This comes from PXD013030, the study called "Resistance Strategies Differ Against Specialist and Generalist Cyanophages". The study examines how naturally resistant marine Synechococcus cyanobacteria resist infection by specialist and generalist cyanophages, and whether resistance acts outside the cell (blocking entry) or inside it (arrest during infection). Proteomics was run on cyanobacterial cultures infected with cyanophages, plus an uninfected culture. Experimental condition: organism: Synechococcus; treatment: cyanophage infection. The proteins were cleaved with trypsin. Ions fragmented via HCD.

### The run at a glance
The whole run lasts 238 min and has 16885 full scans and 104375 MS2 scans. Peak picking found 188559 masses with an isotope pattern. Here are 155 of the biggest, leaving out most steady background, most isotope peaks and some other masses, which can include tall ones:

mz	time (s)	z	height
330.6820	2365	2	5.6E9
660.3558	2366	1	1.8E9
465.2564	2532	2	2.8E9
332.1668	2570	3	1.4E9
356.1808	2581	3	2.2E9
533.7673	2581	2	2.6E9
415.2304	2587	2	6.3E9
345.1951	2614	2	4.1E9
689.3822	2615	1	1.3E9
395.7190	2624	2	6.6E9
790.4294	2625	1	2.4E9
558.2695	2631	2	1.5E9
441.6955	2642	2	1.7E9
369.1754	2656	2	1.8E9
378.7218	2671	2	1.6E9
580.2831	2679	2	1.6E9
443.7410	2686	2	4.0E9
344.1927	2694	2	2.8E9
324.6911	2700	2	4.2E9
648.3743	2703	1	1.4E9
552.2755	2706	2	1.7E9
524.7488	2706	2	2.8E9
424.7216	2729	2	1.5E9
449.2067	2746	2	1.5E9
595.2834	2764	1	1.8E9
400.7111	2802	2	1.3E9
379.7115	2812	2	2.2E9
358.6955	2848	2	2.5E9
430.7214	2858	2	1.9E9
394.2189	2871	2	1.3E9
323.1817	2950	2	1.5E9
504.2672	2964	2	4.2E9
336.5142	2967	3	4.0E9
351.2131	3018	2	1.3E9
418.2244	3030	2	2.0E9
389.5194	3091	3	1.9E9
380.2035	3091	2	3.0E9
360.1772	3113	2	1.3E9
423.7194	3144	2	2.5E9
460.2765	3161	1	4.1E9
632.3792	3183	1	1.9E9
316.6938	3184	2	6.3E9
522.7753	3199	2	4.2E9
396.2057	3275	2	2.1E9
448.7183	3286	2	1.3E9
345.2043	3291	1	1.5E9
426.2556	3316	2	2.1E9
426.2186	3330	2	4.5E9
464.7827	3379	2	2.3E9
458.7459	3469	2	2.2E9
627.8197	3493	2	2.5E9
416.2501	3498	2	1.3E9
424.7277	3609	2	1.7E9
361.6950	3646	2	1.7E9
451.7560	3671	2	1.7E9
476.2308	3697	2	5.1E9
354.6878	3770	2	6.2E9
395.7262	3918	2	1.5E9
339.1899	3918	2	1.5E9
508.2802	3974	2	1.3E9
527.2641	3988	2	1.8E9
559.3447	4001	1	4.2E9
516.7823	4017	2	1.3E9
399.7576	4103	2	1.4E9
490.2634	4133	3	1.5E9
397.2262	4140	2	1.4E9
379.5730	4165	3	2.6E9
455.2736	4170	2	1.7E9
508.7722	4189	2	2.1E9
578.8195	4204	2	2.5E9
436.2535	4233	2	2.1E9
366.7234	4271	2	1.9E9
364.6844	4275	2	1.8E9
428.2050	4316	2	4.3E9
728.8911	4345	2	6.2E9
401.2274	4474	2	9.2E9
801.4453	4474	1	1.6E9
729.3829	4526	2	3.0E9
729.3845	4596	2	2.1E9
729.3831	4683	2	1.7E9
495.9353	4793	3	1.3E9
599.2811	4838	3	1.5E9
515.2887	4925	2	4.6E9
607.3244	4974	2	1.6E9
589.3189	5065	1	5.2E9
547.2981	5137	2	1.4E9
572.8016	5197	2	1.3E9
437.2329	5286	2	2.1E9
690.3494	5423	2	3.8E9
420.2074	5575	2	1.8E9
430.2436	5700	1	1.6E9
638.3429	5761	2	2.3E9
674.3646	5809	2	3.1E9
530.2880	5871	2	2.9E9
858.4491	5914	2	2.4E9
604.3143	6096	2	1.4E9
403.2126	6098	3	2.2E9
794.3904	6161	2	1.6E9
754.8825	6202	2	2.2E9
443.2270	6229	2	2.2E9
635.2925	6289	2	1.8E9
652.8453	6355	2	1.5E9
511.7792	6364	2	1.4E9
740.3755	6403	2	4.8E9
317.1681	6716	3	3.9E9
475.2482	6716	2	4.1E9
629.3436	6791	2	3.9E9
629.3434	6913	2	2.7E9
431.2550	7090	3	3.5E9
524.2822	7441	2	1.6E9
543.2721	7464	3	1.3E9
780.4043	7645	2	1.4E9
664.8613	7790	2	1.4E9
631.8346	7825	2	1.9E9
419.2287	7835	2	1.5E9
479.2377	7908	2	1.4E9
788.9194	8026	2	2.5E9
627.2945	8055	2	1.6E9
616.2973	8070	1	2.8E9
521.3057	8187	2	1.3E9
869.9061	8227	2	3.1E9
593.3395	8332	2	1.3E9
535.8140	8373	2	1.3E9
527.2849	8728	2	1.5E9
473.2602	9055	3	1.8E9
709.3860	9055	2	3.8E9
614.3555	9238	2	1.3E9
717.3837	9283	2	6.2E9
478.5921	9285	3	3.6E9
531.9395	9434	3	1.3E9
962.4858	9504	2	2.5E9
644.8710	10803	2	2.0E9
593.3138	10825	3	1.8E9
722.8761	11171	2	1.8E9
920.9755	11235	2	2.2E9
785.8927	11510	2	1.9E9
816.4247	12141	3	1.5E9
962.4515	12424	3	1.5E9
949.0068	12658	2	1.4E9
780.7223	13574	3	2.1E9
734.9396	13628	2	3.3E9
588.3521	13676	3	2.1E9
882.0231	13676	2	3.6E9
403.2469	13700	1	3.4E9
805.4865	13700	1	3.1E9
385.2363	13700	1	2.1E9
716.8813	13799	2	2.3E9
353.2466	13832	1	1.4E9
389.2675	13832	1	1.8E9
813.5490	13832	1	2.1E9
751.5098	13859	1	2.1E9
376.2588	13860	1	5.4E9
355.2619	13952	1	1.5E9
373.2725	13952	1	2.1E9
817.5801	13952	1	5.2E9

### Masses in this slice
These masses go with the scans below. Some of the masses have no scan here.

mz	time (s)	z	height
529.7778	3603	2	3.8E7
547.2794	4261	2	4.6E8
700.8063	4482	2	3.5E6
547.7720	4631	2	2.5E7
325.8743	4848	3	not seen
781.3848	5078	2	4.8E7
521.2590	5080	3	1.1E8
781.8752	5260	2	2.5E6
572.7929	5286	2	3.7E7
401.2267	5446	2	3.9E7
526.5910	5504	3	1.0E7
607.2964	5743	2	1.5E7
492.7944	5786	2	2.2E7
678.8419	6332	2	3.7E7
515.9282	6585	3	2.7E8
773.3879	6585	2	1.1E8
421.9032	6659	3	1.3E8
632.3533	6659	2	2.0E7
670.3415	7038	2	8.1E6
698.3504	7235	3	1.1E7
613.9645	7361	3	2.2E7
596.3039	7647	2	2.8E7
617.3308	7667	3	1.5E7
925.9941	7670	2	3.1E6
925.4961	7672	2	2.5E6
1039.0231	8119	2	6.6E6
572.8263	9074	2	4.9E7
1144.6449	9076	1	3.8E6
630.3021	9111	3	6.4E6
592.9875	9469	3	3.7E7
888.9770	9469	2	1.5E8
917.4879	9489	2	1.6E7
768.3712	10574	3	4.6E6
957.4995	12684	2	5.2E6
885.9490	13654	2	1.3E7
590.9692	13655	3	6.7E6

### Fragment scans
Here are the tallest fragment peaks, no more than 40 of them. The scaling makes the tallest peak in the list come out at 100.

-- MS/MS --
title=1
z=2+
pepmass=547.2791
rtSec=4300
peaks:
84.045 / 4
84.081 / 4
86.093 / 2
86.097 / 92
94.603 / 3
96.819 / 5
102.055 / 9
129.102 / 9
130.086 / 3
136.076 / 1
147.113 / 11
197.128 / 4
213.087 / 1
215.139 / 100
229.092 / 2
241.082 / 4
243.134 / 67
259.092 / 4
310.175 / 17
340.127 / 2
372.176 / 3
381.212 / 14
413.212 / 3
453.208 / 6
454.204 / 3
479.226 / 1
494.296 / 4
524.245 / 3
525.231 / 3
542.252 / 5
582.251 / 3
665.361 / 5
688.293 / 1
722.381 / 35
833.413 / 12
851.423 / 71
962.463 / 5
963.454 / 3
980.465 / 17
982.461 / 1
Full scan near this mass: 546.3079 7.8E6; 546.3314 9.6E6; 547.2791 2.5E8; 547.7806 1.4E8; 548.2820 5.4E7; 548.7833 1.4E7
Assignment: LEEGGNLAYK
Conf.: near certain
Labelled peaks: 84.05 [immonium E-18]; 84.08 [immonium K-17]; 86.10 [immonium L/I]; 102.06 [immonium E]; 129.10 [y1-18]; 130.09 [y1-17]; 136.08 [immonium Y]; 147.11 [y1]; 215.14 [a2]; 229.09 [int(GGN)]; 241.08 [int(EE-18)]; 243.13 [b2]; 259.09 [int(EE)]; 310.18 [y2]; 372.18 [b3]; 381.21 [y3]; 494.30 [y4]; 582.25 [b6-18]; 665.36 [y6]; 722.38 [y7]; 833.41 [y8-18]; 851.42 [y8]; 962.46 [y9-18]; 980.47 [y9]

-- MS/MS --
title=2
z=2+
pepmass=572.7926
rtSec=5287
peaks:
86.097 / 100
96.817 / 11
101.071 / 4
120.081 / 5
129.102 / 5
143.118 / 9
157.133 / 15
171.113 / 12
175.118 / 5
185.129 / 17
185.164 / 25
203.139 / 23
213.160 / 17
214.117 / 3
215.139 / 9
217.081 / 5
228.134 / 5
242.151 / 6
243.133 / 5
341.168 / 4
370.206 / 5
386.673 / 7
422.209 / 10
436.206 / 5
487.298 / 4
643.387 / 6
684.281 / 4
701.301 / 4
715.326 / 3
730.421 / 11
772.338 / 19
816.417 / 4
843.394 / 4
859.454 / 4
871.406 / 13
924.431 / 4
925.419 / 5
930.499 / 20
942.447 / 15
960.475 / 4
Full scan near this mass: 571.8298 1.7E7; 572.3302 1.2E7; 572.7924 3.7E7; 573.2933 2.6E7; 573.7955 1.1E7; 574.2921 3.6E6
Assignment: AVAQGQC[+57.0215]GVALA
Conf.: near certain
Labelled peaks: 86.10 [immonium L/I]; 101.07 [immonium Q]; 143.12 [a2]; 171.11 [b2]; 185.13 [y2-18]; 203.14 [y2]; 228.13 [int(GVA)]; 242.15 [b3]; 370.21 [b4]; 715.33 [b7]; 772.34 [b8]; 871.41 [b9]; 924.43 [b10-18]; 925.42 [b10-17]; 942.45 [b10]

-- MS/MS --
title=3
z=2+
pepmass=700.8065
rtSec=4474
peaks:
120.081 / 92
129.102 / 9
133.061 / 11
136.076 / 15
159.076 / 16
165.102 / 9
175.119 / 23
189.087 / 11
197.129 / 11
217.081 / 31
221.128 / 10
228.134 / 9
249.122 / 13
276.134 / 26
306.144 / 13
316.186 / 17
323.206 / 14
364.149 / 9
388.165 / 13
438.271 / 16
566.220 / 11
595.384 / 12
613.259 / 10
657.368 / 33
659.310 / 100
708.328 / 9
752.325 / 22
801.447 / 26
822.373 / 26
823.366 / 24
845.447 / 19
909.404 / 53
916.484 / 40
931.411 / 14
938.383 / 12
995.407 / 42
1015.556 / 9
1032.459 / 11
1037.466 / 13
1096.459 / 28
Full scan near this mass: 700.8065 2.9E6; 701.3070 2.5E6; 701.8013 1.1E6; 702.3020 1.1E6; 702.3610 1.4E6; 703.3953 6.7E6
Assignment: SEFQSYPSDNAR
Conf.: near certain
Labelled peaks: 120.08 [immonium F]; 136.08 [immonium Y]; 175.12 [y1]; 189.09 [a2]; 217.08 [b2]; 276.13 [int(FQ)]; 364.15 [b3]; 659.31 [y6]; 822.37 [y7]; 909.40 [y8]; 1037.47 [y9]

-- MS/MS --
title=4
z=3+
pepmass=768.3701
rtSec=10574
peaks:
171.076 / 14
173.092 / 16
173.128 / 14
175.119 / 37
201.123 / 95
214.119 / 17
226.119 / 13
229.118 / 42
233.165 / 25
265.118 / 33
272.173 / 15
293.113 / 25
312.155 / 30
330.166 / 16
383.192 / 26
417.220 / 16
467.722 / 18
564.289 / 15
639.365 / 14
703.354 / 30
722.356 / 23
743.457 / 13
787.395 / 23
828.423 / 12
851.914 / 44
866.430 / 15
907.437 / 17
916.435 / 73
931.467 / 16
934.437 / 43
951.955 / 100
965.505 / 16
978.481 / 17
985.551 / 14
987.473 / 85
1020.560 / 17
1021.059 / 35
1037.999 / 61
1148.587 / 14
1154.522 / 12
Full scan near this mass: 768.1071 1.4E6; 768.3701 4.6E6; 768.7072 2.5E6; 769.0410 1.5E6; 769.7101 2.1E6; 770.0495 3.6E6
Assignment: DLTAAEEQELDETDADLLRR
Conf.: very likely
Labelled peaks: 173.09 [int(TA)]; 175.12 [y1]; 201.12 [a2]; 229.12 [b2]; 312.16 [b3-18]; 330.17 [b3]; 383.19 [b4-18]; 743.46 [y6]; 787.40 [y13^2]; 851.91 [y14^2]; 907.44 [y15-18^2]; 916.44 [y15^2]; 951.96 [y16^2]; 987.47 [y17^2]; 1038.00 [y18^2]

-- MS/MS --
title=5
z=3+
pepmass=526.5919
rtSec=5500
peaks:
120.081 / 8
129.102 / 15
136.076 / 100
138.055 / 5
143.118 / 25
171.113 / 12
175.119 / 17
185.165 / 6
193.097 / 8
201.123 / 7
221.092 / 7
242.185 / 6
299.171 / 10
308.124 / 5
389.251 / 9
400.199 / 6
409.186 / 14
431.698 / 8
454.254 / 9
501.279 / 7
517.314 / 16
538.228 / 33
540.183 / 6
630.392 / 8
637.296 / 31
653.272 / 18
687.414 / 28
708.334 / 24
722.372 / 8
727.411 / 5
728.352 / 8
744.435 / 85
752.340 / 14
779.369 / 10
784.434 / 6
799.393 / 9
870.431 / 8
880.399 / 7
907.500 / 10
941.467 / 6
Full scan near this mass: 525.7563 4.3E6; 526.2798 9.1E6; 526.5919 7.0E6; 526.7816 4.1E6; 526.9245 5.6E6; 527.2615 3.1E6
Assignment: GLKNEADAAAVEAM[+31.9898]R
Conf.: very likely
Labelled peaks: 143.12 [a2]; 171.11 [b2]; 175.12 [y1]; 400.20 [b8^2]; 409.19 [y3]; 538.23 [y4]; 637.30 [y5]; 708.33 [y6]; 728.35 [b7]; 779.37 [y7]; 799.39 [b8]; 870.43 [b9]; 941.47 [b10]

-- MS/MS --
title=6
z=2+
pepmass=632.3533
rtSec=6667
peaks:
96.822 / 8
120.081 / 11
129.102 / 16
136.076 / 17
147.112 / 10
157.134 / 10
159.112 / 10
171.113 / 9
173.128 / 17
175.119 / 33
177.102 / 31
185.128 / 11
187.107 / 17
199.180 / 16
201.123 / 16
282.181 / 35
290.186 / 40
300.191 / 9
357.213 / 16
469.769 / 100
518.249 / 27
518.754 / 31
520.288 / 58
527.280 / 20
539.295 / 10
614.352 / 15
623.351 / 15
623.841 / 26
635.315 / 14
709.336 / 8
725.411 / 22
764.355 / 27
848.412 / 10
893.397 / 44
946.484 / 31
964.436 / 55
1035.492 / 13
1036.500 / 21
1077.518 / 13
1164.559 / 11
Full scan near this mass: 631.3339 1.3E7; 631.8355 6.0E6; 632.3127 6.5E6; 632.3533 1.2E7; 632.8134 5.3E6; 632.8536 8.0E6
Assignment: LPDGRPAVPWR
Conf.: very likely
Labelled peaks: 175.12 [y1]; 469.77 [y8^2]; 527.28 [y9^2]; 539.30 [b5]; 623.35 [prec-18^2]; 623.84 [prec-17^2]; 725.41 [y6]

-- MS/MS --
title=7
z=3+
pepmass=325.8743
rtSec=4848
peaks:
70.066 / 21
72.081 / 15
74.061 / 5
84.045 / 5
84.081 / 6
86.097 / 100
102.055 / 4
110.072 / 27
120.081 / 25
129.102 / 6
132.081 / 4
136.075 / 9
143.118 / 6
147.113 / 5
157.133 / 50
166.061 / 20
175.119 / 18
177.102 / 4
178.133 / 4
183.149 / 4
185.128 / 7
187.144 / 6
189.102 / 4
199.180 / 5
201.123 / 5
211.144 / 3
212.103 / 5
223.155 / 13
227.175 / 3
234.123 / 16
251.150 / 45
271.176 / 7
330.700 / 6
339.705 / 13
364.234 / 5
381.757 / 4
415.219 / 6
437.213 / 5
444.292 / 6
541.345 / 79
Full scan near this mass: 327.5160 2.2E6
Assignment: AILHPGLVR
Conf.: near certain
Labelled peaks: 70.07 [immonium P]; 72.08 [immonium V]; 86.10 [immonium L/I]; 110.07 [immonium H]; 157.13 [a2]; 175.12 [y1]; 185.13 [b2]; 199.18 [int(IL-28)]; 223.16 [int(LH-28)]; 227.18 [int(IL)]; 251.15 [int(LH)]; 271.18 [y5^2]; 339.71 [y6^2]; 364.23 [int(ILH)]; 444.29 [y4]; 541.35 [y5]

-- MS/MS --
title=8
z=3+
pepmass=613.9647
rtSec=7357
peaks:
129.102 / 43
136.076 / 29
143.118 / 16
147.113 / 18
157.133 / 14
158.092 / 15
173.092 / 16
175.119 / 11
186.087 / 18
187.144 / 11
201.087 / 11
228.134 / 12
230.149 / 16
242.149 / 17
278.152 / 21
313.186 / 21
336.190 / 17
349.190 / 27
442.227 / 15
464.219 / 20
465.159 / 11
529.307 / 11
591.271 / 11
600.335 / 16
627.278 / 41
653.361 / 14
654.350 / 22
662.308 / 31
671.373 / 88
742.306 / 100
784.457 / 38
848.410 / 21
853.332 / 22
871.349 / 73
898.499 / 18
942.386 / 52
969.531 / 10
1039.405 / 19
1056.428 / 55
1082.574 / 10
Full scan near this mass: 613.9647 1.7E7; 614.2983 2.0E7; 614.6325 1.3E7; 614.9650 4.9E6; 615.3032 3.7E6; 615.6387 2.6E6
Assignment: TKLQEAINAEDYDAMK
Conf.: near certain
Labelled peaks: 129.10 [y1-18]; 136.08 [immonium Y]; 147.11 [y1]; 158.09 [int(NA-28)]; 173.09 [int(EA-28)]; 186.09 [int(NA)]; 201.09 [int(EA)]; 228.13 [int(IN)]; 230.15 [b2]; 242.15 [int(LQ)]; 278.15 [y2]; 336.19 [b6^2]; 349.19 [y3]; 442.23 [int(LQEA)]; 464.22 [y4]; 465.16 [int(DYDA)]; 600.34 [b5]; 627.28 [y5]; 653.36 [b6-18]; 654.35 [b6-17]; 671.37 [b6]; 742.31 [y6]; 784.46 [b7]; 853.33 [y7-18]; 871.35 [y7]; 898.50 [b8]; 942.39 [y8]; 969.53 [b9]; 1039.41 [y9-17]; 1056.43 [y9]

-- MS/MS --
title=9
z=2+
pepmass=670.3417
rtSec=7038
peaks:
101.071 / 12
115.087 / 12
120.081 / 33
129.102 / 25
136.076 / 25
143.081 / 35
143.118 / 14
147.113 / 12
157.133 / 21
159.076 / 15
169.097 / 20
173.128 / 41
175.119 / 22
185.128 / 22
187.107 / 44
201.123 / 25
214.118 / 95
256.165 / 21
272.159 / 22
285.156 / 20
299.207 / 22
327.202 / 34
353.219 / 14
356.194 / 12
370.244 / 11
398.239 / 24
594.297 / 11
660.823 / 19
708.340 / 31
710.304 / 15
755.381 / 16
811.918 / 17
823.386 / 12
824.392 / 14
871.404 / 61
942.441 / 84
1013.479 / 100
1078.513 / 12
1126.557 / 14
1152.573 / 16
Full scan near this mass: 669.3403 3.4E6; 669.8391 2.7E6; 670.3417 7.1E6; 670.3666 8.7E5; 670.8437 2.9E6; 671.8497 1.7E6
Assignment: AAALAAYNNTFGR
Conf.: near certain
Labelled peaks: 115.09 [a2]; 120.08 [immonium F]; 136.08 [immonium Y]; 143.08 [b2]; 157.13 [int(AL-28)]; 175.12 [y1]; 185.13 [int(AL)]; 214.12 [b3]; 256.17 [int(AAL)]; 299.21 [a4]; 327.20 [b4]; 370.24 [a5]; 398.24 [b5]; 594.30 [y5]; 708.34 [y6]; 871.40 [y7]; 942.44 [y8]; 1013.48 [y9]; 1126.56 [y10]

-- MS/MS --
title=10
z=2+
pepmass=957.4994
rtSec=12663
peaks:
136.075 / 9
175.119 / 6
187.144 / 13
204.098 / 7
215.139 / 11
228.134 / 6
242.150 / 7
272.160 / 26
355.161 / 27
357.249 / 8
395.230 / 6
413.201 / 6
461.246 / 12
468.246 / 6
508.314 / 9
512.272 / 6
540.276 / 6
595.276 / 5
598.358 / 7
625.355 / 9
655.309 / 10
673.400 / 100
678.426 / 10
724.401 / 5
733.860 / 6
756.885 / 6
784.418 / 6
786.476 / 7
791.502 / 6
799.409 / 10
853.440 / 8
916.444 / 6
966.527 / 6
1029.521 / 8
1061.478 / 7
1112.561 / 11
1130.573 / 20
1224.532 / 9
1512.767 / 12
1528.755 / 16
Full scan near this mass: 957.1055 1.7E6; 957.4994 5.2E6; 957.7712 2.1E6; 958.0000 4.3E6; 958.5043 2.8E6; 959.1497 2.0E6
Assignment: IPSDIVFEQTPEQLLNA
Conf.: very likely
Labelled peaks: 204.10 [y2]; 413.20 [b4]; 625.36 [b6]; 784.42 [y7]; 1029.52 [b9]; 1112.56 [b10-18]; 1130.57 [b10]

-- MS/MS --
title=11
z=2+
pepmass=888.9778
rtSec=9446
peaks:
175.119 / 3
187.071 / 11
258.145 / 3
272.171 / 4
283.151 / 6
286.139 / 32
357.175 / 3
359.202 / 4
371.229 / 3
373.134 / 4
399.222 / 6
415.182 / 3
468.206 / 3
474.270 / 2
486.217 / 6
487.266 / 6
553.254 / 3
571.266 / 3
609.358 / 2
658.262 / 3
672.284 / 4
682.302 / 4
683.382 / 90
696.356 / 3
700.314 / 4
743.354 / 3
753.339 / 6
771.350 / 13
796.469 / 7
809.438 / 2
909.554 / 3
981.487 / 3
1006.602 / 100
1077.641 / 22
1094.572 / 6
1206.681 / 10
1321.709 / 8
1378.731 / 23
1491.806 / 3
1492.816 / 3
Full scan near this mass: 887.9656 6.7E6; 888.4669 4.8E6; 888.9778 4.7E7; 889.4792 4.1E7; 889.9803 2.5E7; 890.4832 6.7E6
Assignment: GEVLGDEAPLIPVGASPR
Conf.: near certain
Labelled peaks: 175.12 [y1]; 187.07 [b2]; 258.15 [a3]; 272.17 [y2]; 286.14 [b3]; 359.20 [y3]; 371.23 [a4]; 373.13 [int(GDEA)]; 399.22 [b4]; 415.18 [int(LGDE)]; 487.27 [y5]; 571.27 [b6]; 682.30 [b7-18]; 683.38 [y7]; 700.31 [b7]; 743.35 [a8]; 753.34 [b8-18]; 771.35 [b8]; 796.47 [y8]; 909.55 [y9]; 981.49 [b10]; 1006.60 [y10]; 1077.64 [y11]; 1094.57 [b11]; 1206.68 [y12]; 1321.71 [y13]; 1378.73 [y14]; 1491.81 [y15]; 1492.82 [y15+i]

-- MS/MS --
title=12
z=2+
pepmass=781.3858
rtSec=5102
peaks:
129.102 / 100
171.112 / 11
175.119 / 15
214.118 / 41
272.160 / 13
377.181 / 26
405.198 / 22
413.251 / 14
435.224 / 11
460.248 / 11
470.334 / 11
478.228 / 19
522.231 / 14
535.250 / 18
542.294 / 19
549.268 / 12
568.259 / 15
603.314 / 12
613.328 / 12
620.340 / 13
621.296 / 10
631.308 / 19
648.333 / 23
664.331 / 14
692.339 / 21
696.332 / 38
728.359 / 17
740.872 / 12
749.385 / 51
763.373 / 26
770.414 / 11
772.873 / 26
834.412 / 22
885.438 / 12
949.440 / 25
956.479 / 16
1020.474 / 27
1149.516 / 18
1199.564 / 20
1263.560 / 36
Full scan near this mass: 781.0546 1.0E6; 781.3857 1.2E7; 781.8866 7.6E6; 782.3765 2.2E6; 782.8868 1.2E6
Relative to scan 5, the neutral mass is about 16.00 Da lighter. Shared peaks include scan 5's b2, b7 and y1. Shifted by that mass: that scan's y4 to 522.23, y5 to 621.30, y6 to 692.34, y7 to 763.37.
Assignment: GLKNEADAAAVEAM[+15.9949]R
Conf.: near certain
Labelled peaks: 171.11 [b2]; 175.12 [y1]; 214.12 [int(AAA)]; 413.25 [b4]; 522.23 [y4]; 542.29 [b5]; 613.33 [b6]; 621.30 [y5]; 664.33 [y13-64^2]; 692.34 [y6]; 696.33 [y13^2]; 728.36 [b7]; 749.39 [prec-64^2]; 763.37 [y7]; 770.41 [y8-64]; 772.87 [prec-17^2]; 834.41 [y8]; 885.44 [y9-64]; 949.44 [y9]; 956.48 [y10-64]; 1020.47 [y10]; 1149.52 [y11]; 1199.56 [y12-64]; 1263.56 [y12]

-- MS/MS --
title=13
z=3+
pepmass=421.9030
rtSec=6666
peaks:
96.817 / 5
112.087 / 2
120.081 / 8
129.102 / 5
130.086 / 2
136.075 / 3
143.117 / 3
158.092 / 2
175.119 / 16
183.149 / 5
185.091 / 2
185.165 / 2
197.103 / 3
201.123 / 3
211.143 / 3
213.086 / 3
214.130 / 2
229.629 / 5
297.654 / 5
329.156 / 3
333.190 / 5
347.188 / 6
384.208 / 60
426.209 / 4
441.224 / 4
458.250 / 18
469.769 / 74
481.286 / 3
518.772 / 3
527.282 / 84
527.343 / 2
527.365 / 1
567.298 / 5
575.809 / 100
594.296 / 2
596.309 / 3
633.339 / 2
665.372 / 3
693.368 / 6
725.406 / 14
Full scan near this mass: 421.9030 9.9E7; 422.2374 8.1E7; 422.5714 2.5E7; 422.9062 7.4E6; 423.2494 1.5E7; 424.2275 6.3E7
The same neutral mass as scan 6, in a different charge state and at about the same time. Recurring here: scan 6's y1, y6, y8^2 and y9^2.
Assignment: LPDGRPAVPWR
Conf.: near certain
Labelled peaks: 112.09 [immonium R-17]; 158.09 [y1-17]; 175.12 [y1]; 183.15 [a2]; 185.09 [int(PD-28)]; 211.14 [b2]; 213.09 [int(PD)]; 214.13 [int(GR)]; 229.63 [y3^2]; 329.16 [int(DGR)]; 384.21 [y10^3]; 426.21 [int(PDGR)]; 441.22 [y3-17]; 458.25 [y3]; 469.77 [y8^2]; 518.77 [y9-17^2]; 527.28 [y9^2]; 567.30 [y10-17^2]; 575.81 [y10^2]; 594.30 [int(PDGRPA)]; 725.41 [y6]

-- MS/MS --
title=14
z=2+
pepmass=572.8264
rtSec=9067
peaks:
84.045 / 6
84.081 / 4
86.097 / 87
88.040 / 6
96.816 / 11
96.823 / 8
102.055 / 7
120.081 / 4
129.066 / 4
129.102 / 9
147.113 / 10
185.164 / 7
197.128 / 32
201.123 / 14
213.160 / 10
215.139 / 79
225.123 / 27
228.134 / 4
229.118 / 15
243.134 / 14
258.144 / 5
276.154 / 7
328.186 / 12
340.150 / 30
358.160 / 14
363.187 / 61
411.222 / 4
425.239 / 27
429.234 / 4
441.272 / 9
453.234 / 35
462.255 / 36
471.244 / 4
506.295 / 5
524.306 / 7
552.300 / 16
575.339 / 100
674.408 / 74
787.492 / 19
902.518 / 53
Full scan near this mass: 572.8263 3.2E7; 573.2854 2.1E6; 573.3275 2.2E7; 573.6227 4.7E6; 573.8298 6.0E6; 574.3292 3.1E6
Assignment: ELDLVLVSEK
Conf.: near certain
Labelled peaks: 84.05 [immonium E-18]; 84.08 [immonium K-17]; 86.10 [immonium L/I]; 88.04 [immonium D]; 102.06 [a1]; 129.10 [y1-18]; 147.11 [y1]; 185.16 [int(LV-28)]; 201.12 [int(LD-28)]; 213.16 [int(LV)]; 215.14 [a2]; 225.12 [b2-18]; 229.12 [int(LD)]; 243.13 [b2]; 258.14 [y2-18]; 276.15 [y2]; 328.19 [int(DLV)]; 340.15 [b3-18]; 358.16 [b3]; 363.19 [y3]; 429.23 [int(LVSE)]; 441.27 [int(LDLV)]; 453.23 [b4-18]; 462.26 [y4]; 471.24 [b4]; 552.30 [b5-18]; 575.34 [y5]; 674.41 [y6]; 787.49 [y7]; 902.52 [y8]

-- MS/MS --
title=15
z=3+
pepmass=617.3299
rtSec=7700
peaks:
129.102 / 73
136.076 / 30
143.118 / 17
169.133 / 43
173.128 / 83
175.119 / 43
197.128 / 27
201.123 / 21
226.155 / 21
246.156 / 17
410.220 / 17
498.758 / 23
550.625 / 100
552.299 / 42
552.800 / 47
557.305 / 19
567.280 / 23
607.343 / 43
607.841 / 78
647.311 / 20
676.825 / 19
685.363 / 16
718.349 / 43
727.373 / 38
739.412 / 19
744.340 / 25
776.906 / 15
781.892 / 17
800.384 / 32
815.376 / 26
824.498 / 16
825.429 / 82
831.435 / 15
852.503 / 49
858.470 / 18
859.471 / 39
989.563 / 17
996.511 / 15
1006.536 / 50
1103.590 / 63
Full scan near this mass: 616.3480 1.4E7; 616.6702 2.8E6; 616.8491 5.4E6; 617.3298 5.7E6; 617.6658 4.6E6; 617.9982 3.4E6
Assignment: SIPVKDIEHLANTGEAR
Conf.: near certain
Labelled peaks: 173.13 [a2]; 175.12 [y1]; 201.12 [b2]; 246.16 [y2]; 550.63 [y15^3]; 647.31 [y6]; 718.35 [y7]; 727.37 [y13^2]; 776.91 [y14^2]; 825.43 [y15^2]; 831.44 [y8]

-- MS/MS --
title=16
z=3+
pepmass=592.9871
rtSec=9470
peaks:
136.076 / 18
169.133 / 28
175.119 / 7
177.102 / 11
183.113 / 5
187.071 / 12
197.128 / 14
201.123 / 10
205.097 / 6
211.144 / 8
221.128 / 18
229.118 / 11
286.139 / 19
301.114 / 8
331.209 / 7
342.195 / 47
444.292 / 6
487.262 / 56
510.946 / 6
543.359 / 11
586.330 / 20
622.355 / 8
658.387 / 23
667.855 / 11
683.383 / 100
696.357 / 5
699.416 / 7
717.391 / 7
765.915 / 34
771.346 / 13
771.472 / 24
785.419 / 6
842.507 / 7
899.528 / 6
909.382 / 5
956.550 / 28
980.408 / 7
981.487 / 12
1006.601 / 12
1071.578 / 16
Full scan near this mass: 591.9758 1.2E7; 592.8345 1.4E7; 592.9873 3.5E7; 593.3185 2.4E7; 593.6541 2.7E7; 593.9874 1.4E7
Same neutral mass as scan 11, at another charge and at about the same time. The peaks in common include scan 11's b2, b3, b8, b10, y1, y5, y7 and y10.
Assignment: GEVLGDEAPLIPVGASPR
Conf.: very likely
Labelled peaks: 169.13 [int(PV-28)]; 175.12 [y1]; 187.07 [b2]; 197.13 [int(PV)]; 201.12 [int(EV-28)]; 211.14 [int(PL)]; 229.12 [int(EV)]; 286.14 [b3]; 342.20 [y7^2]; 487.26 [y5]; 586.33 [y6]; 683.38 [y7]; 771.35 [b8]; 981.49 [b10]; 1006.60 [y10]

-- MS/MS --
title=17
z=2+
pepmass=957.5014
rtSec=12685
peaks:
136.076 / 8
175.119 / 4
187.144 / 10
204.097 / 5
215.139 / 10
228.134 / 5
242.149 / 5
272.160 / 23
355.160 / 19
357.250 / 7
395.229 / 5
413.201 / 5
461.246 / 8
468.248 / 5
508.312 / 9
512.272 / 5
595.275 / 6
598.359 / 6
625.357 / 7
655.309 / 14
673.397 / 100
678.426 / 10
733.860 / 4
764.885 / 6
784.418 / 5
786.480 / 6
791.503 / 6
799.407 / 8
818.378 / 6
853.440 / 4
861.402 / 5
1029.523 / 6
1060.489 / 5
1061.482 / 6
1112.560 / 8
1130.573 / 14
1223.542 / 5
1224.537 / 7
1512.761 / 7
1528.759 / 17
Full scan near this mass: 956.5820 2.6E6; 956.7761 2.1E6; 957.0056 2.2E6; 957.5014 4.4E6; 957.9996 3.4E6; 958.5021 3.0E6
Same precursor as scan 10 and at about the same time. Shared peaks include scan 10's b4, b6, b9, b10, y2 and y7.
Assignment: IPSDIVFEQTPEQLLNA
Conf.: very likely
Labelled peaks: 204.10 [y2]; 413.20 [b4]; 625.36 [b6]; 784.42 [y7]; 1029.52 [b9]; 1112.56 [b10-18]; 1130.57 [b10]

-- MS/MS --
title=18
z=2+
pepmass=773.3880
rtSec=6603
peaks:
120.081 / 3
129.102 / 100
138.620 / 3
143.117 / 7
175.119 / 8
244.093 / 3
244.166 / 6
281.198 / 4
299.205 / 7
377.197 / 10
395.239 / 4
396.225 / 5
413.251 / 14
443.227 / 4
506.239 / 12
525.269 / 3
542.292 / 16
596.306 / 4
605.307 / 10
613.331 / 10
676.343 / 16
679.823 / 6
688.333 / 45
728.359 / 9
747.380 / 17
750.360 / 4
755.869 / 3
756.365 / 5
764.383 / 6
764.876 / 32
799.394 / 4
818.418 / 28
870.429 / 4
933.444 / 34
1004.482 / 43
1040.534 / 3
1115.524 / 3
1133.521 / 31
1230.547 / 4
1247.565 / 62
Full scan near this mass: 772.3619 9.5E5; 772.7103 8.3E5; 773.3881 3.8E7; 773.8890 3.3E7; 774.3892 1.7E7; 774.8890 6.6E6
Relative to scan 12, this peptide measures about 16.00 Da lighter. Recurring here: that scan's b4, b5, b6, b7 and y1. Shifted by that mass: scan 12's y4 to 506.24, y5 to 605.31, y6 to 676.34, y7 to 747.38, y8 to 818.42.
Assignment: GLKNEADAAAVEAMR
Conf.: near certain
Labelled peaks: 143.12 [a2]; 175.12 [y1]; 244.09 [int(NE)]; 281.20 [b3-18]; 299.21 [b3]; 377.20 [y3]; 395.24 [b4-18]; 396.23 [b4-17]; 413.25 [b4]; 443.23 [int(KNEA)]; 506.24 [y4]; 525.27 [b5-17]; 542.29 [b5]; 596.31 [b6-17]; 605.31 [y5]; 613.33 [b6]; 676.34 [y6]; 679.82 [y13-17^2]; 688.33 [y13^2]; 728.36 [b7]; 747.38 [y7]; 764.38 [prec-18^2]; 764.88 [prec-17^2]; 799.39 [b8]; 818.42 [y8]; 870.43 [b9]; 933.44 [y9]; 1004.48 [y10]; 1040.53 [b11]; 1133.52 [y11]; 1230.55 [y12-17]; 1247.57 [y12]

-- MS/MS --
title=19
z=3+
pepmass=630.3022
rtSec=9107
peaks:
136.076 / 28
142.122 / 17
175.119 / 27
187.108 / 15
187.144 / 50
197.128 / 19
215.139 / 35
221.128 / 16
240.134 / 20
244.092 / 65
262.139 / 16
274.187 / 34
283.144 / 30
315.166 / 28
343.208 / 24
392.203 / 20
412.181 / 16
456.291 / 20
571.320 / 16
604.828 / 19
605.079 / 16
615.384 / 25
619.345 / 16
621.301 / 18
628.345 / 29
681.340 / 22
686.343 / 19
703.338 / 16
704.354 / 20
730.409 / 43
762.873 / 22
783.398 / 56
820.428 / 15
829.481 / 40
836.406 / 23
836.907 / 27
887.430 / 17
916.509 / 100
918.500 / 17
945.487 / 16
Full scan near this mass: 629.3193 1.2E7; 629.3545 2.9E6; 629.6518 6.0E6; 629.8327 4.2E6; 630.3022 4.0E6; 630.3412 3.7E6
Assignment: FELGQQLC[+57.0215]EPDDIPAR as its M+1 isotope
Conf.: very likely
Labelled peaks: 175.12 [y1]; 343.21 [y3]; 392.20 [y7^2]; 456.29 [y4]; 571.32 [y5]; 686.34 [y6]; 703.34 [b6]; 783.40 [y7]

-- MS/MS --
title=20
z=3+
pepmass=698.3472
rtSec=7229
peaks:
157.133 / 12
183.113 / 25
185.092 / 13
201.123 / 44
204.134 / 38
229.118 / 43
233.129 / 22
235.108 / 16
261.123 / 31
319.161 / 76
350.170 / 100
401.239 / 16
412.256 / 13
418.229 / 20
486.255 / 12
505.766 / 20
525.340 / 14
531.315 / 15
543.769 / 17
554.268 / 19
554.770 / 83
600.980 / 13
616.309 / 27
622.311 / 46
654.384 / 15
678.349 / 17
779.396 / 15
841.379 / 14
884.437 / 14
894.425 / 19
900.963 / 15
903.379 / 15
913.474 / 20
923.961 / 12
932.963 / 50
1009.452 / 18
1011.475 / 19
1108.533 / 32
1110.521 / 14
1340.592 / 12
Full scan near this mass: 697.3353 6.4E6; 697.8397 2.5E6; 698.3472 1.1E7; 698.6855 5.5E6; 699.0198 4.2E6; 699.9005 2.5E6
Assignment: LDPSVKIETTDDTM[+15.9949]LVN[+0.9840]GK
Conf.: near certain
Labelled peaks: 201.12 [a2]; 204.13 [y2]; 229.12 [b2]; 319.16 [y3]; 412.26 [int(PSVK)]; 418.23 [y4]; 525.34 [int(PSVKI)]; 531.32 [y5]; 622.31 [y17^3]; 654.38 [int(PSVKIE)]; 678.35 [y6]; 779.40 [y7]; 884.44 [y16^2]; 894.43 [y8]; 900.96 [y17-64^2]; 923.96 [y17-18^2]; 932.96 [y17^2]; 1009.45 [y9]; 1340.59 [y12]

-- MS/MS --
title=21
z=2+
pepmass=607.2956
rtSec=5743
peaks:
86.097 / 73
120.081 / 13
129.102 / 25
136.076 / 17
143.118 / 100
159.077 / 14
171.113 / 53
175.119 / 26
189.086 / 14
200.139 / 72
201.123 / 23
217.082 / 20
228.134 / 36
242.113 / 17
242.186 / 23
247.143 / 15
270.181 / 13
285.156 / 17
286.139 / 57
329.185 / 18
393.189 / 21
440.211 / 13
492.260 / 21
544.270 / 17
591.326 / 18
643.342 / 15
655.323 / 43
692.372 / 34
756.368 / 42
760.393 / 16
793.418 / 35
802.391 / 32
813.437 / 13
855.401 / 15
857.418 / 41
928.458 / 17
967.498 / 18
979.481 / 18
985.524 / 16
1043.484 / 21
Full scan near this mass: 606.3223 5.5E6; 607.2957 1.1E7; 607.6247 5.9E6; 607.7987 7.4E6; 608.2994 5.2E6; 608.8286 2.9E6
Assignment: GLDATTYVAM[+15.9949]R
Conf.: near certain
Labelled peaks: 86.10 [immonium L/I]; 136.08 [immonium Y]; 143.12 [a2]; 171.11 [b2]; 175.12 [y1]; 286.14 [b3]; 393.19 [y3]; 440.21 [b5-18]; 492.26 [y4]; 591.33 [y5-64]; 655.32 [y5]; 692.37 [y6-64]; 756.37 [y6]; 793.42 [y7-64]; 857.42 [y7]; 928.46 [y8]; 979.48 [y9-64]; 1043.48 [y9]

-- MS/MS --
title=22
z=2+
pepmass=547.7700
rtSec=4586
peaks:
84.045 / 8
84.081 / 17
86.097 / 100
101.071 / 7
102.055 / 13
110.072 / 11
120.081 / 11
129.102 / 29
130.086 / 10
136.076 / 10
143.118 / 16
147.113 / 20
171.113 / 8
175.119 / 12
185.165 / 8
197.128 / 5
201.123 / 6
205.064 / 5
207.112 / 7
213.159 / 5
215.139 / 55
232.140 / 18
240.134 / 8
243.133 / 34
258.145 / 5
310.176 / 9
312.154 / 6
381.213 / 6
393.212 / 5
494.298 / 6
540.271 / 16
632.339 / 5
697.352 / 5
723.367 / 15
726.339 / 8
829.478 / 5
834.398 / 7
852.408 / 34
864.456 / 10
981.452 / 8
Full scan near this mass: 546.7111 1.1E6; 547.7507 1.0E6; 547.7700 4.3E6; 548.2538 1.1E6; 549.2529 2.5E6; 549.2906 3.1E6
Compared with scan 1, this peptide measures about 0.98 Da heavier. Recurring here: scan 1's b2, y1, y2, y3 and y4. Shifted by that mass: that scan's y7 to 723.37, y8 to 852.41, y9 to 981.45.
Assignment: LEEGGN[+0.9840]LAYK
Conf.: very likely
Labelled peaks: 84.05 [immonium E-18]; 84.08 [immonium K-17]; 86.10 [immonium L/I]; 102.06 [immonium E]; 129.10 [y1-18]; 130.09 [y1-17]; 136.08 [immonium Y]; 147.11 [y1]; 215.14 [a2]; 243.13 [b2]; 310.18 [y2]; 381.21 [y3]; 494.30 [y4]; 723.37 [y7]; 834.40 [y8-18]; 852.41 [y8]; 981.45 [y9]

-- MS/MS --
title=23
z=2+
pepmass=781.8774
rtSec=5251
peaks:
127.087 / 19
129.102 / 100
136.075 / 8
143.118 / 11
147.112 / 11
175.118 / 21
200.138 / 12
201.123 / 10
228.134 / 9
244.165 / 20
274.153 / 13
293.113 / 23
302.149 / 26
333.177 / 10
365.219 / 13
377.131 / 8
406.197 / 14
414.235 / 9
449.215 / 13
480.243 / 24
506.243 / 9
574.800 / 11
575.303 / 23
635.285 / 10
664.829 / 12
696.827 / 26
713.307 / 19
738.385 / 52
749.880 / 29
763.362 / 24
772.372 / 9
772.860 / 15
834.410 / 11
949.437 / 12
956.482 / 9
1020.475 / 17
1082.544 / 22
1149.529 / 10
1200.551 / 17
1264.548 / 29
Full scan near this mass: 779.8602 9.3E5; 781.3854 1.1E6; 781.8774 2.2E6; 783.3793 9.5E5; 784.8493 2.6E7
Against scan 12, this peptide measures about 0.98 Da heavier. The peaks in common include that scan's y1, y7, y8, y9, y10 and y11. Shifted by that mass, divided by the ion's charge: scan 12's b4 to 414.24, y12 to 1264.55, y13^2 to 696.83.
Assignment: GLKN[+0.9840]EADAAAVEAM[+15.9949]R
Conf.: near certain
Labelled peaks: 143.12 [a2]; 175.12 [y1]; 414.24 [b4]; 664.83 [y13-64^2]; 696.83 [y13^2]; 749.88 [prec-64^2]; 763.36 [y7]; 772.86 [prec-18^2]; 834.41 [y8]; 949.44 [y9]; 956.48 [y10-64]; 1020.48 [y10]; 1149.53 [y11]; 1200.55 [y12-64]; 1264.55 [y12]

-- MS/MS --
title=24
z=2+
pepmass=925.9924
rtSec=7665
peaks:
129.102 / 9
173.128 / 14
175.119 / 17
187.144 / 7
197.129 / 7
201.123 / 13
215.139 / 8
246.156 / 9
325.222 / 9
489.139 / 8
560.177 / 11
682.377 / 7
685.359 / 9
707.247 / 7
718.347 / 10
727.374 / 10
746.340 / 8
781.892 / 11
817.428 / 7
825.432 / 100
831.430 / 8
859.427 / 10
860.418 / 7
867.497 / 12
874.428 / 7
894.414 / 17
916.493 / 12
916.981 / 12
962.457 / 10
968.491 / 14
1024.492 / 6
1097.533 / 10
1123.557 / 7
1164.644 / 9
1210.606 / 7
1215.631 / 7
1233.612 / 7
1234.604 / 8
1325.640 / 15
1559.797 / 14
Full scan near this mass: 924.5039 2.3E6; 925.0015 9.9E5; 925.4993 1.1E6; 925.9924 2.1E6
Assignment: SIPVKDIEHLANTGEAR as its M+1 isotope
Conf.: near certain
Labelled peaks: 173.13 [a2]; 175.12 [y1]; 197.13 [int(PV)]; 201.12 [b2]; 246.16 [y2]; 325.22 [int(PVK)]; 682.38 [int(PVKDIE)]; 718.35 [y7]; 727.37 [y13^2]; 825.43 [y15^2]; 831.43 [y8]; 916.49 [prec-18^2]; 916.98 [prec-17^2]; 968.49 [y9]; 1097.53 [y10]; 1210.61 [y11]; 1325.64 [y12]

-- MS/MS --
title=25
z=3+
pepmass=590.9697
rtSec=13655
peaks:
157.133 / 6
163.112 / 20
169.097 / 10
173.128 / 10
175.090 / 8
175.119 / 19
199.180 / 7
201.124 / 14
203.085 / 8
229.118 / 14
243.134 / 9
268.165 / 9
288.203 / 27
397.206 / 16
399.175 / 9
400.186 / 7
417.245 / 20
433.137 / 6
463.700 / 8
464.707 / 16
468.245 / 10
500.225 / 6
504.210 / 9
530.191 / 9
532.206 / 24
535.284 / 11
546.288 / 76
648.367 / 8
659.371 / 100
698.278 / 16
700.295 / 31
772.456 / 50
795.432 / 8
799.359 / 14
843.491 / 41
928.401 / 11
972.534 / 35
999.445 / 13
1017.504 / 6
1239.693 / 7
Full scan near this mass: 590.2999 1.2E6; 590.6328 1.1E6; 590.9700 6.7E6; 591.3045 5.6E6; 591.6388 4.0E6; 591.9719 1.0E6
Assignment: MADDVPAVEALLEELR
Conf.: near certain
Labelled peaks: 169.10 [int(PA)]; 175.09 [a2]; 175.12 [y1]; 201.12 [int(VE-28)]; 203.09 [b2]; 229.12 [int(VE)]; 243.13 [int(LE)]; 268.17 [int(VPA)]; 288.20 [y2]; 397.21 [int(PAVE)]; 417.25 [y3]; 433.14 [b4]; 468.25 [int(PAVEA)]; 504.21 [a5]; 532.21 [b5]; 546.29 [y4]; 659.37 [y5]; 700.30 [b7]; 772.46 [y6]; 799.36 [b8]; 843.49 [y7]; 928.40 [b9]; 972.53 [y8]; 999.45 [b10]; 1239.69 [y11]

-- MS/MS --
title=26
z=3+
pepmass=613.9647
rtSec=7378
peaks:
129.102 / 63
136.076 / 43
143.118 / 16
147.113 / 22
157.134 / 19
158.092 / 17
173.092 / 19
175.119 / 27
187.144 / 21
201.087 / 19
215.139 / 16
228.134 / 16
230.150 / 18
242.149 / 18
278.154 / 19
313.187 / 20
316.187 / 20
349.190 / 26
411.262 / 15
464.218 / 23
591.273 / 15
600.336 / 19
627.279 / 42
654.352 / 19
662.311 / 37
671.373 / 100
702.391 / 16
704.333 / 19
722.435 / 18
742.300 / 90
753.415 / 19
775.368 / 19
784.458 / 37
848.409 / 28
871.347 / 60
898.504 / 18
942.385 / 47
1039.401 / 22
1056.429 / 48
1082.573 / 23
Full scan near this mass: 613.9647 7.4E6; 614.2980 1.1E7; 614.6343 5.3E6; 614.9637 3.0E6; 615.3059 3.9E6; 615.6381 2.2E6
Same precursor as scan 8 and at about the same time. The peaks in common include scan 8's y2, y3, y4, y5, y6, y7, y8 and y9.
Assignment: TKLQEAINAEDYDAMK
Conf.: near certain
Labelled peaks: 129.10 [y1-18]; 136.08 [immonium Y]; 147.11 [y1]; 173.09 [int(EA-28)]; 201.09 [int(EA)]; 228.13 [int(IN)]; 230.15 [b2]; 242.15 [int(LQ)]; 278.15 [y2]; 349.19 [y3]; 464.22 [y4]; 600.34 [b5]; 627.28 [y5]; 654.35 [b6-17]; 671.37 [b6]; 742.30 [y6]; 784.46 [b7]; 871.35 [y7]; 898.50 [b8]; 942.39 [y8]; 1039.40 [y9-17]; 1056.43 [y9]

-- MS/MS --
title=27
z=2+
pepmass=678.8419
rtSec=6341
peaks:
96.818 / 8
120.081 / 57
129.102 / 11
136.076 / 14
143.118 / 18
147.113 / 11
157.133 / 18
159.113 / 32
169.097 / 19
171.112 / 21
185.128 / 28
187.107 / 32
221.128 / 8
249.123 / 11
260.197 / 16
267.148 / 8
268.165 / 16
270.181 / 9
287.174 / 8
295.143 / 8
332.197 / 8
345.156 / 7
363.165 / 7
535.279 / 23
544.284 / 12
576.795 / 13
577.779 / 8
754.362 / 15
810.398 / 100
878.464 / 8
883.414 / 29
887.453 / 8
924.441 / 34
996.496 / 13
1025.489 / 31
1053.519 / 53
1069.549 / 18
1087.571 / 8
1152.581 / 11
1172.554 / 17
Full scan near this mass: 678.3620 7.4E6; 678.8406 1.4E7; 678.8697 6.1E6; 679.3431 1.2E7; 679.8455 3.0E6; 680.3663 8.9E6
Assignment: LAFTNPTTNSYK
Conf.: very likely
Labelled peaks: 120.08 [immonium F]; 129.10 [y1-18]; 136.08 [immonium Y]; 147.11 [y1]; 157.13 [a2]; 185.13 [b2]; 221.13 [int(FT-28)]; 249.12 [int(FT)]; 332.20 [b3]; 345.16 [int(FTN-18)]; 363.17 [int(FTN)]; 577.78 [y10-18^2]; 810.40 [y7]; 924.44 [y8]; 1025.49 [y9]; 1172.55 [y10]

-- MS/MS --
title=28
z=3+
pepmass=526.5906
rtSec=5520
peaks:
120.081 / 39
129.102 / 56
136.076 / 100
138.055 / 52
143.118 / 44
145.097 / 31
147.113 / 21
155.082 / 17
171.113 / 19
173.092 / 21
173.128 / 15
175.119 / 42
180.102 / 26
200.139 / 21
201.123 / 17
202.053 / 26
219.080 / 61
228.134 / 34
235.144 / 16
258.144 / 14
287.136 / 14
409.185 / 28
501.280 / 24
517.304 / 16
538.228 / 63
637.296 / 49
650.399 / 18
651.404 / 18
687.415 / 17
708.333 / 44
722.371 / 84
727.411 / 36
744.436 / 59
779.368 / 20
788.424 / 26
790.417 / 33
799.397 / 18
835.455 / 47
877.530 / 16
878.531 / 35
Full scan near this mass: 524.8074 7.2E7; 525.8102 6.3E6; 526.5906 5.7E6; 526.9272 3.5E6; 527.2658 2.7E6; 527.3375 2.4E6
Same precursor as scan 5 and at about the same time. Recurring here: that scan's b2, b8, y1, y3, y4, y5, y6 and y7.
Assignment: GLKNEADAAAVEAM[+31.9898]R
Conf.: very likely
Labelled peaks: 143.12 [a2]; 171.11 [b2]; 175.12 [y1]; 409.19 [y3]; 538.23 [y4]; 637.30 [y5]; 708.33 [y6]; 779.37 [y7]; 799.40 [b8]

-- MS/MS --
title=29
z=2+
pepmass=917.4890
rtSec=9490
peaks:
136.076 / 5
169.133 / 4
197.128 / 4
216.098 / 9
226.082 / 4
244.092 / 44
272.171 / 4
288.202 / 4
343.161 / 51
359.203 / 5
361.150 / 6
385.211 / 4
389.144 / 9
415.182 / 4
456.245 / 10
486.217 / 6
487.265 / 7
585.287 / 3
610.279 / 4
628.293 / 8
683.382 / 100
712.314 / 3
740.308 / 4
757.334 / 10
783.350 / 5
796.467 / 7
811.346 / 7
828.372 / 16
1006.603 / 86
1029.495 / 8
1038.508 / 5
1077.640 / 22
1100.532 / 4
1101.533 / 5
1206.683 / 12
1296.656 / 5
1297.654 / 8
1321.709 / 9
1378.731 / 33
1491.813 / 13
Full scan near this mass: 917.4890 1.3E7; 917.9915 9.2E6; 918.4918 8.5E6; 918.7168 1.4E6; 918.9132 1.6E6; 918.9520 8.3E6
Relative to scan 11, the neutral mass is about 57.02 Da heavier. Recurring here: that scan's y7, y8, y10, y11, y12, y13, y14 and y15. Moved by the same mass: that scan's b2 to 244.09, b3 to 343.16, b4 to 456.25, b6 to 628.29, b7 to 757.33.
Assignment: [+57.0215]-GEVLGDEAPLIPVGASPR
Conf.: toss-up
Also possible: GE[+57.0215]VLGDEAPLIPVGASPR (long shot)
These differ only in where the modification sits.
Labelled peaks (top candidate): 169.13 [int(PV-28)]; 197.13 [int(PV)]; 216.10 [a2]; 226.08 [b2-18]; 244.09 [b2]; 272.17 [y2]; 343.16 [b3]; 359.20 [y3]; 415.18 [int(LGDE)]; 456.25 [b4]; 487.27 [y5]; 610.28 [b6-18]; 628.29 [b6]; 683.38 [y7]; 757.33 [b7]; 796.47 [y8]; 828.37 [b8]; 1006.60 [y10]; 1038.51 [b10]; 1077.64 [y11]; 1206.68 [y12]; 1321.71 [y13]; 1378.73 [y14]; 1491.81 [y15]

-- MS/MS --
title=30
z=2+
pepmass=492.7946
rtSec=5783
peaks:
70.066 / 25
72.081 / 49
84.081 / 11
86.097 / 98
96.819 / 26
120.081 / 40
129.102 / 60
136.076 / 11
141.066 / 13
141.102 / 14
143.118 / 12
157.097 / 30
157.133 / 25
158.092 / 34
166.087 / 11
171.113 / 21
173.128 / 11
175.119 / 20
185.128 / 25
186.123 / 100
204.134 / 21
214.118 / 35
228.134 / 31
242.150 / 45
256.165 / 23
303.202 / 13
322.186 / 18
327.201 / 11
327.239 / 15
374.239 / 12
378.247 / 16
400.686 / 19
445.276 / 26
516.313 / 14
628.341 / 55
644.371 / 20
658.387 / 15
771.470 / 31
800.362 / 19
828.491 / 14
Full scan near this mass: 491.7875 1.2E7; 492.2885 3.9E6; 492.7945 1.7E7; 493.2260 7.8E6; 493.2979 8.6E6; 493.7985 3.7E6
Assignment: GVALQALQGK
Conf.: near certain
Labelled peaks: 72.08 [immonium V]; 84.08 [immonium K-17]; 86.10 [immonium L/I]; 129.10 [a2]; 157.10 [b2]; 186.12 [y2-18]; 204.13 [y2]; 228.13 [b3]; 445.28 [y4]; 516.31 [y5]; 644.37 [y6]; 828.49 [y8]

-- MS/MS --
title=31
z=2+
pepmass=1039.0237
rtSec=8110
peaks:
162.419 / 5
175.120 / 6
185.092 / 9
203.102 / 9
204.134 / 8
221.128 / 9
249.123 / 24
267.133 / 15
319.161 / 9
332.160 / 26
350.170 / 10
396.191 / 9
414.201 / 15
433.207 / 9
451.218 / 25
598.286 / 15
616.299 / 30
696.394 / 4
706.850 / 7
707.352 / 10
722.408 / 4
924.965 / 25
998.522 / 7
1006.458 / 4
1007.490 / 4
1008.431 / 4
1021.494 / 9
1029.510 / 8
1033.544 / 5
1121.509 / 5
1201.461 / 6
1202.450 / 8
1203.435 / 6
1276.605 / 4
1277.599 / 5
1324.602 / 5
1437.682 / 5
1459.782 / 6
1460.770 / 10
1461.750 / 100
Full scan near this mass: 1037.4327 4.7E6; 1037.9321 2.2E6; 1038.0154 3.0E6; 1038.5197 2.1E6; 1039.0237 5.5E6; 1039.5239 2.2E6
Against scan 20, the neutral mass is about 15.99 Da lighter. Recurring here: scan 20's y2 and y3. Moved by the same mass, divided by the ion's charge: that scan's y12 to 1324.60, y17^2 to 924.97.
Assignment: LDPSVKIETTDDTMLVN[+0.9840]GK
Conf.: toss-up
Labelled peaks: 204.13 [y2]; 319.16 [y3]; 598.29 [y11^2]; 924.97 [y17^2]; 1324.60 [y12]; 1437.68 [y13]

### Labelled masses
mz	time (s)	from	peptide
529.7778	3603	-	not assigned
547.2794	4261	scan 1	LEEGGNLAYK
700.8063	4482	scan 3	SEFQSYPSDNAR
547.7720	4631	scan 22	LEEGGN[+0.9840]LAYK
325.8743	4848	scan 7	AILHPGLVR
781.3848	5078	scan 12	GLKNEADAAAVEAM[+15.9949]R
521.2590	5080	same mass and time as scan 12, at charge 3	GLKNEADAAAVEAM[+15.9949]R
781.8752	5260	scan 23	GLKN[+0.9840]EADAAAVEAM[+15.9949]R
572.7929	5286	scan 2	AVAQGQC[+57.0215]GVALA
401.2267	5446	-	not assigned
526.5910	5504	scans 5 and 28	GLKNEADAAAVEAM[+31.9898]R
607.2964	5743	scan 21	GLDATTYVAM[+15.9949]R
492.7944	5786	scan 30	GVALQALQGK
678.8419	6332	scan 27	LAFTNPTTNSYK
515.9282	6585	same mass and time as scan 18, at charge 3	GLKNEADAAAVEAMR
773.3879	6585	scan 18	GLKNEADAAAVEAMR
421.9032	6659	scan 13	LPDGRPAVPWR
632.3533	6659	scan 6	LPDGRPAVPWR
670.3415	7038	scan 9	AAALAAYNNTFGR
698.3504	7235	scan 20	LDPSVKIETTDDTM[+15.9949]LVN[+0.9840]GK
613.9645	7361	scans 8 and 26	TKLQEAINAEDYDAMK
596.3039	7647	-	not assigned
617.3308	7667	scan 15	SIPVKDIEHLANTGEAR
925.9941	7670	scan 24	SIPVKDIEHLANTGEAR as its M+1 isotope
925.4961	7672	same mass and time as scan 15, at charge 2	SIPVKDIEHLANTGEAR
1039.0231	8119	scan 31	LDPSVKIETTDDTMLVN[+0.9840]GK (uncertain)
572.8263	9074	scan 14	ELDLVLVSEK
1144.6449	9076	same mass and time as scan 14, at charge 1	ELDLVLVSEK
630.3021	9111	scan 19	FELGQQLC[+57.0215]EPDDIPAR as its M+1 isotope
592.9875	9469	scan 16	GEVLGDEAPLIPVGASPR
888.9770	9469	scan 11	GEVLGDEAPLIPVGASPR
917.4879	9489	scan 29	[+57.0215]-GEVLGDEAPLIPVGASPR (uncertain)
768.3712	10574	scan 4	DLTAAEEQELDETDADLLRR
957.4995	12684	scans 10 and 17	IPSDIVFEQTPEQLLNA
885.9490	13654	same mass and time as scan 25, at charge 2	MADDVPAVEALLEELR
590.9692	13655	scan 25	MADDVPAVEALLEELR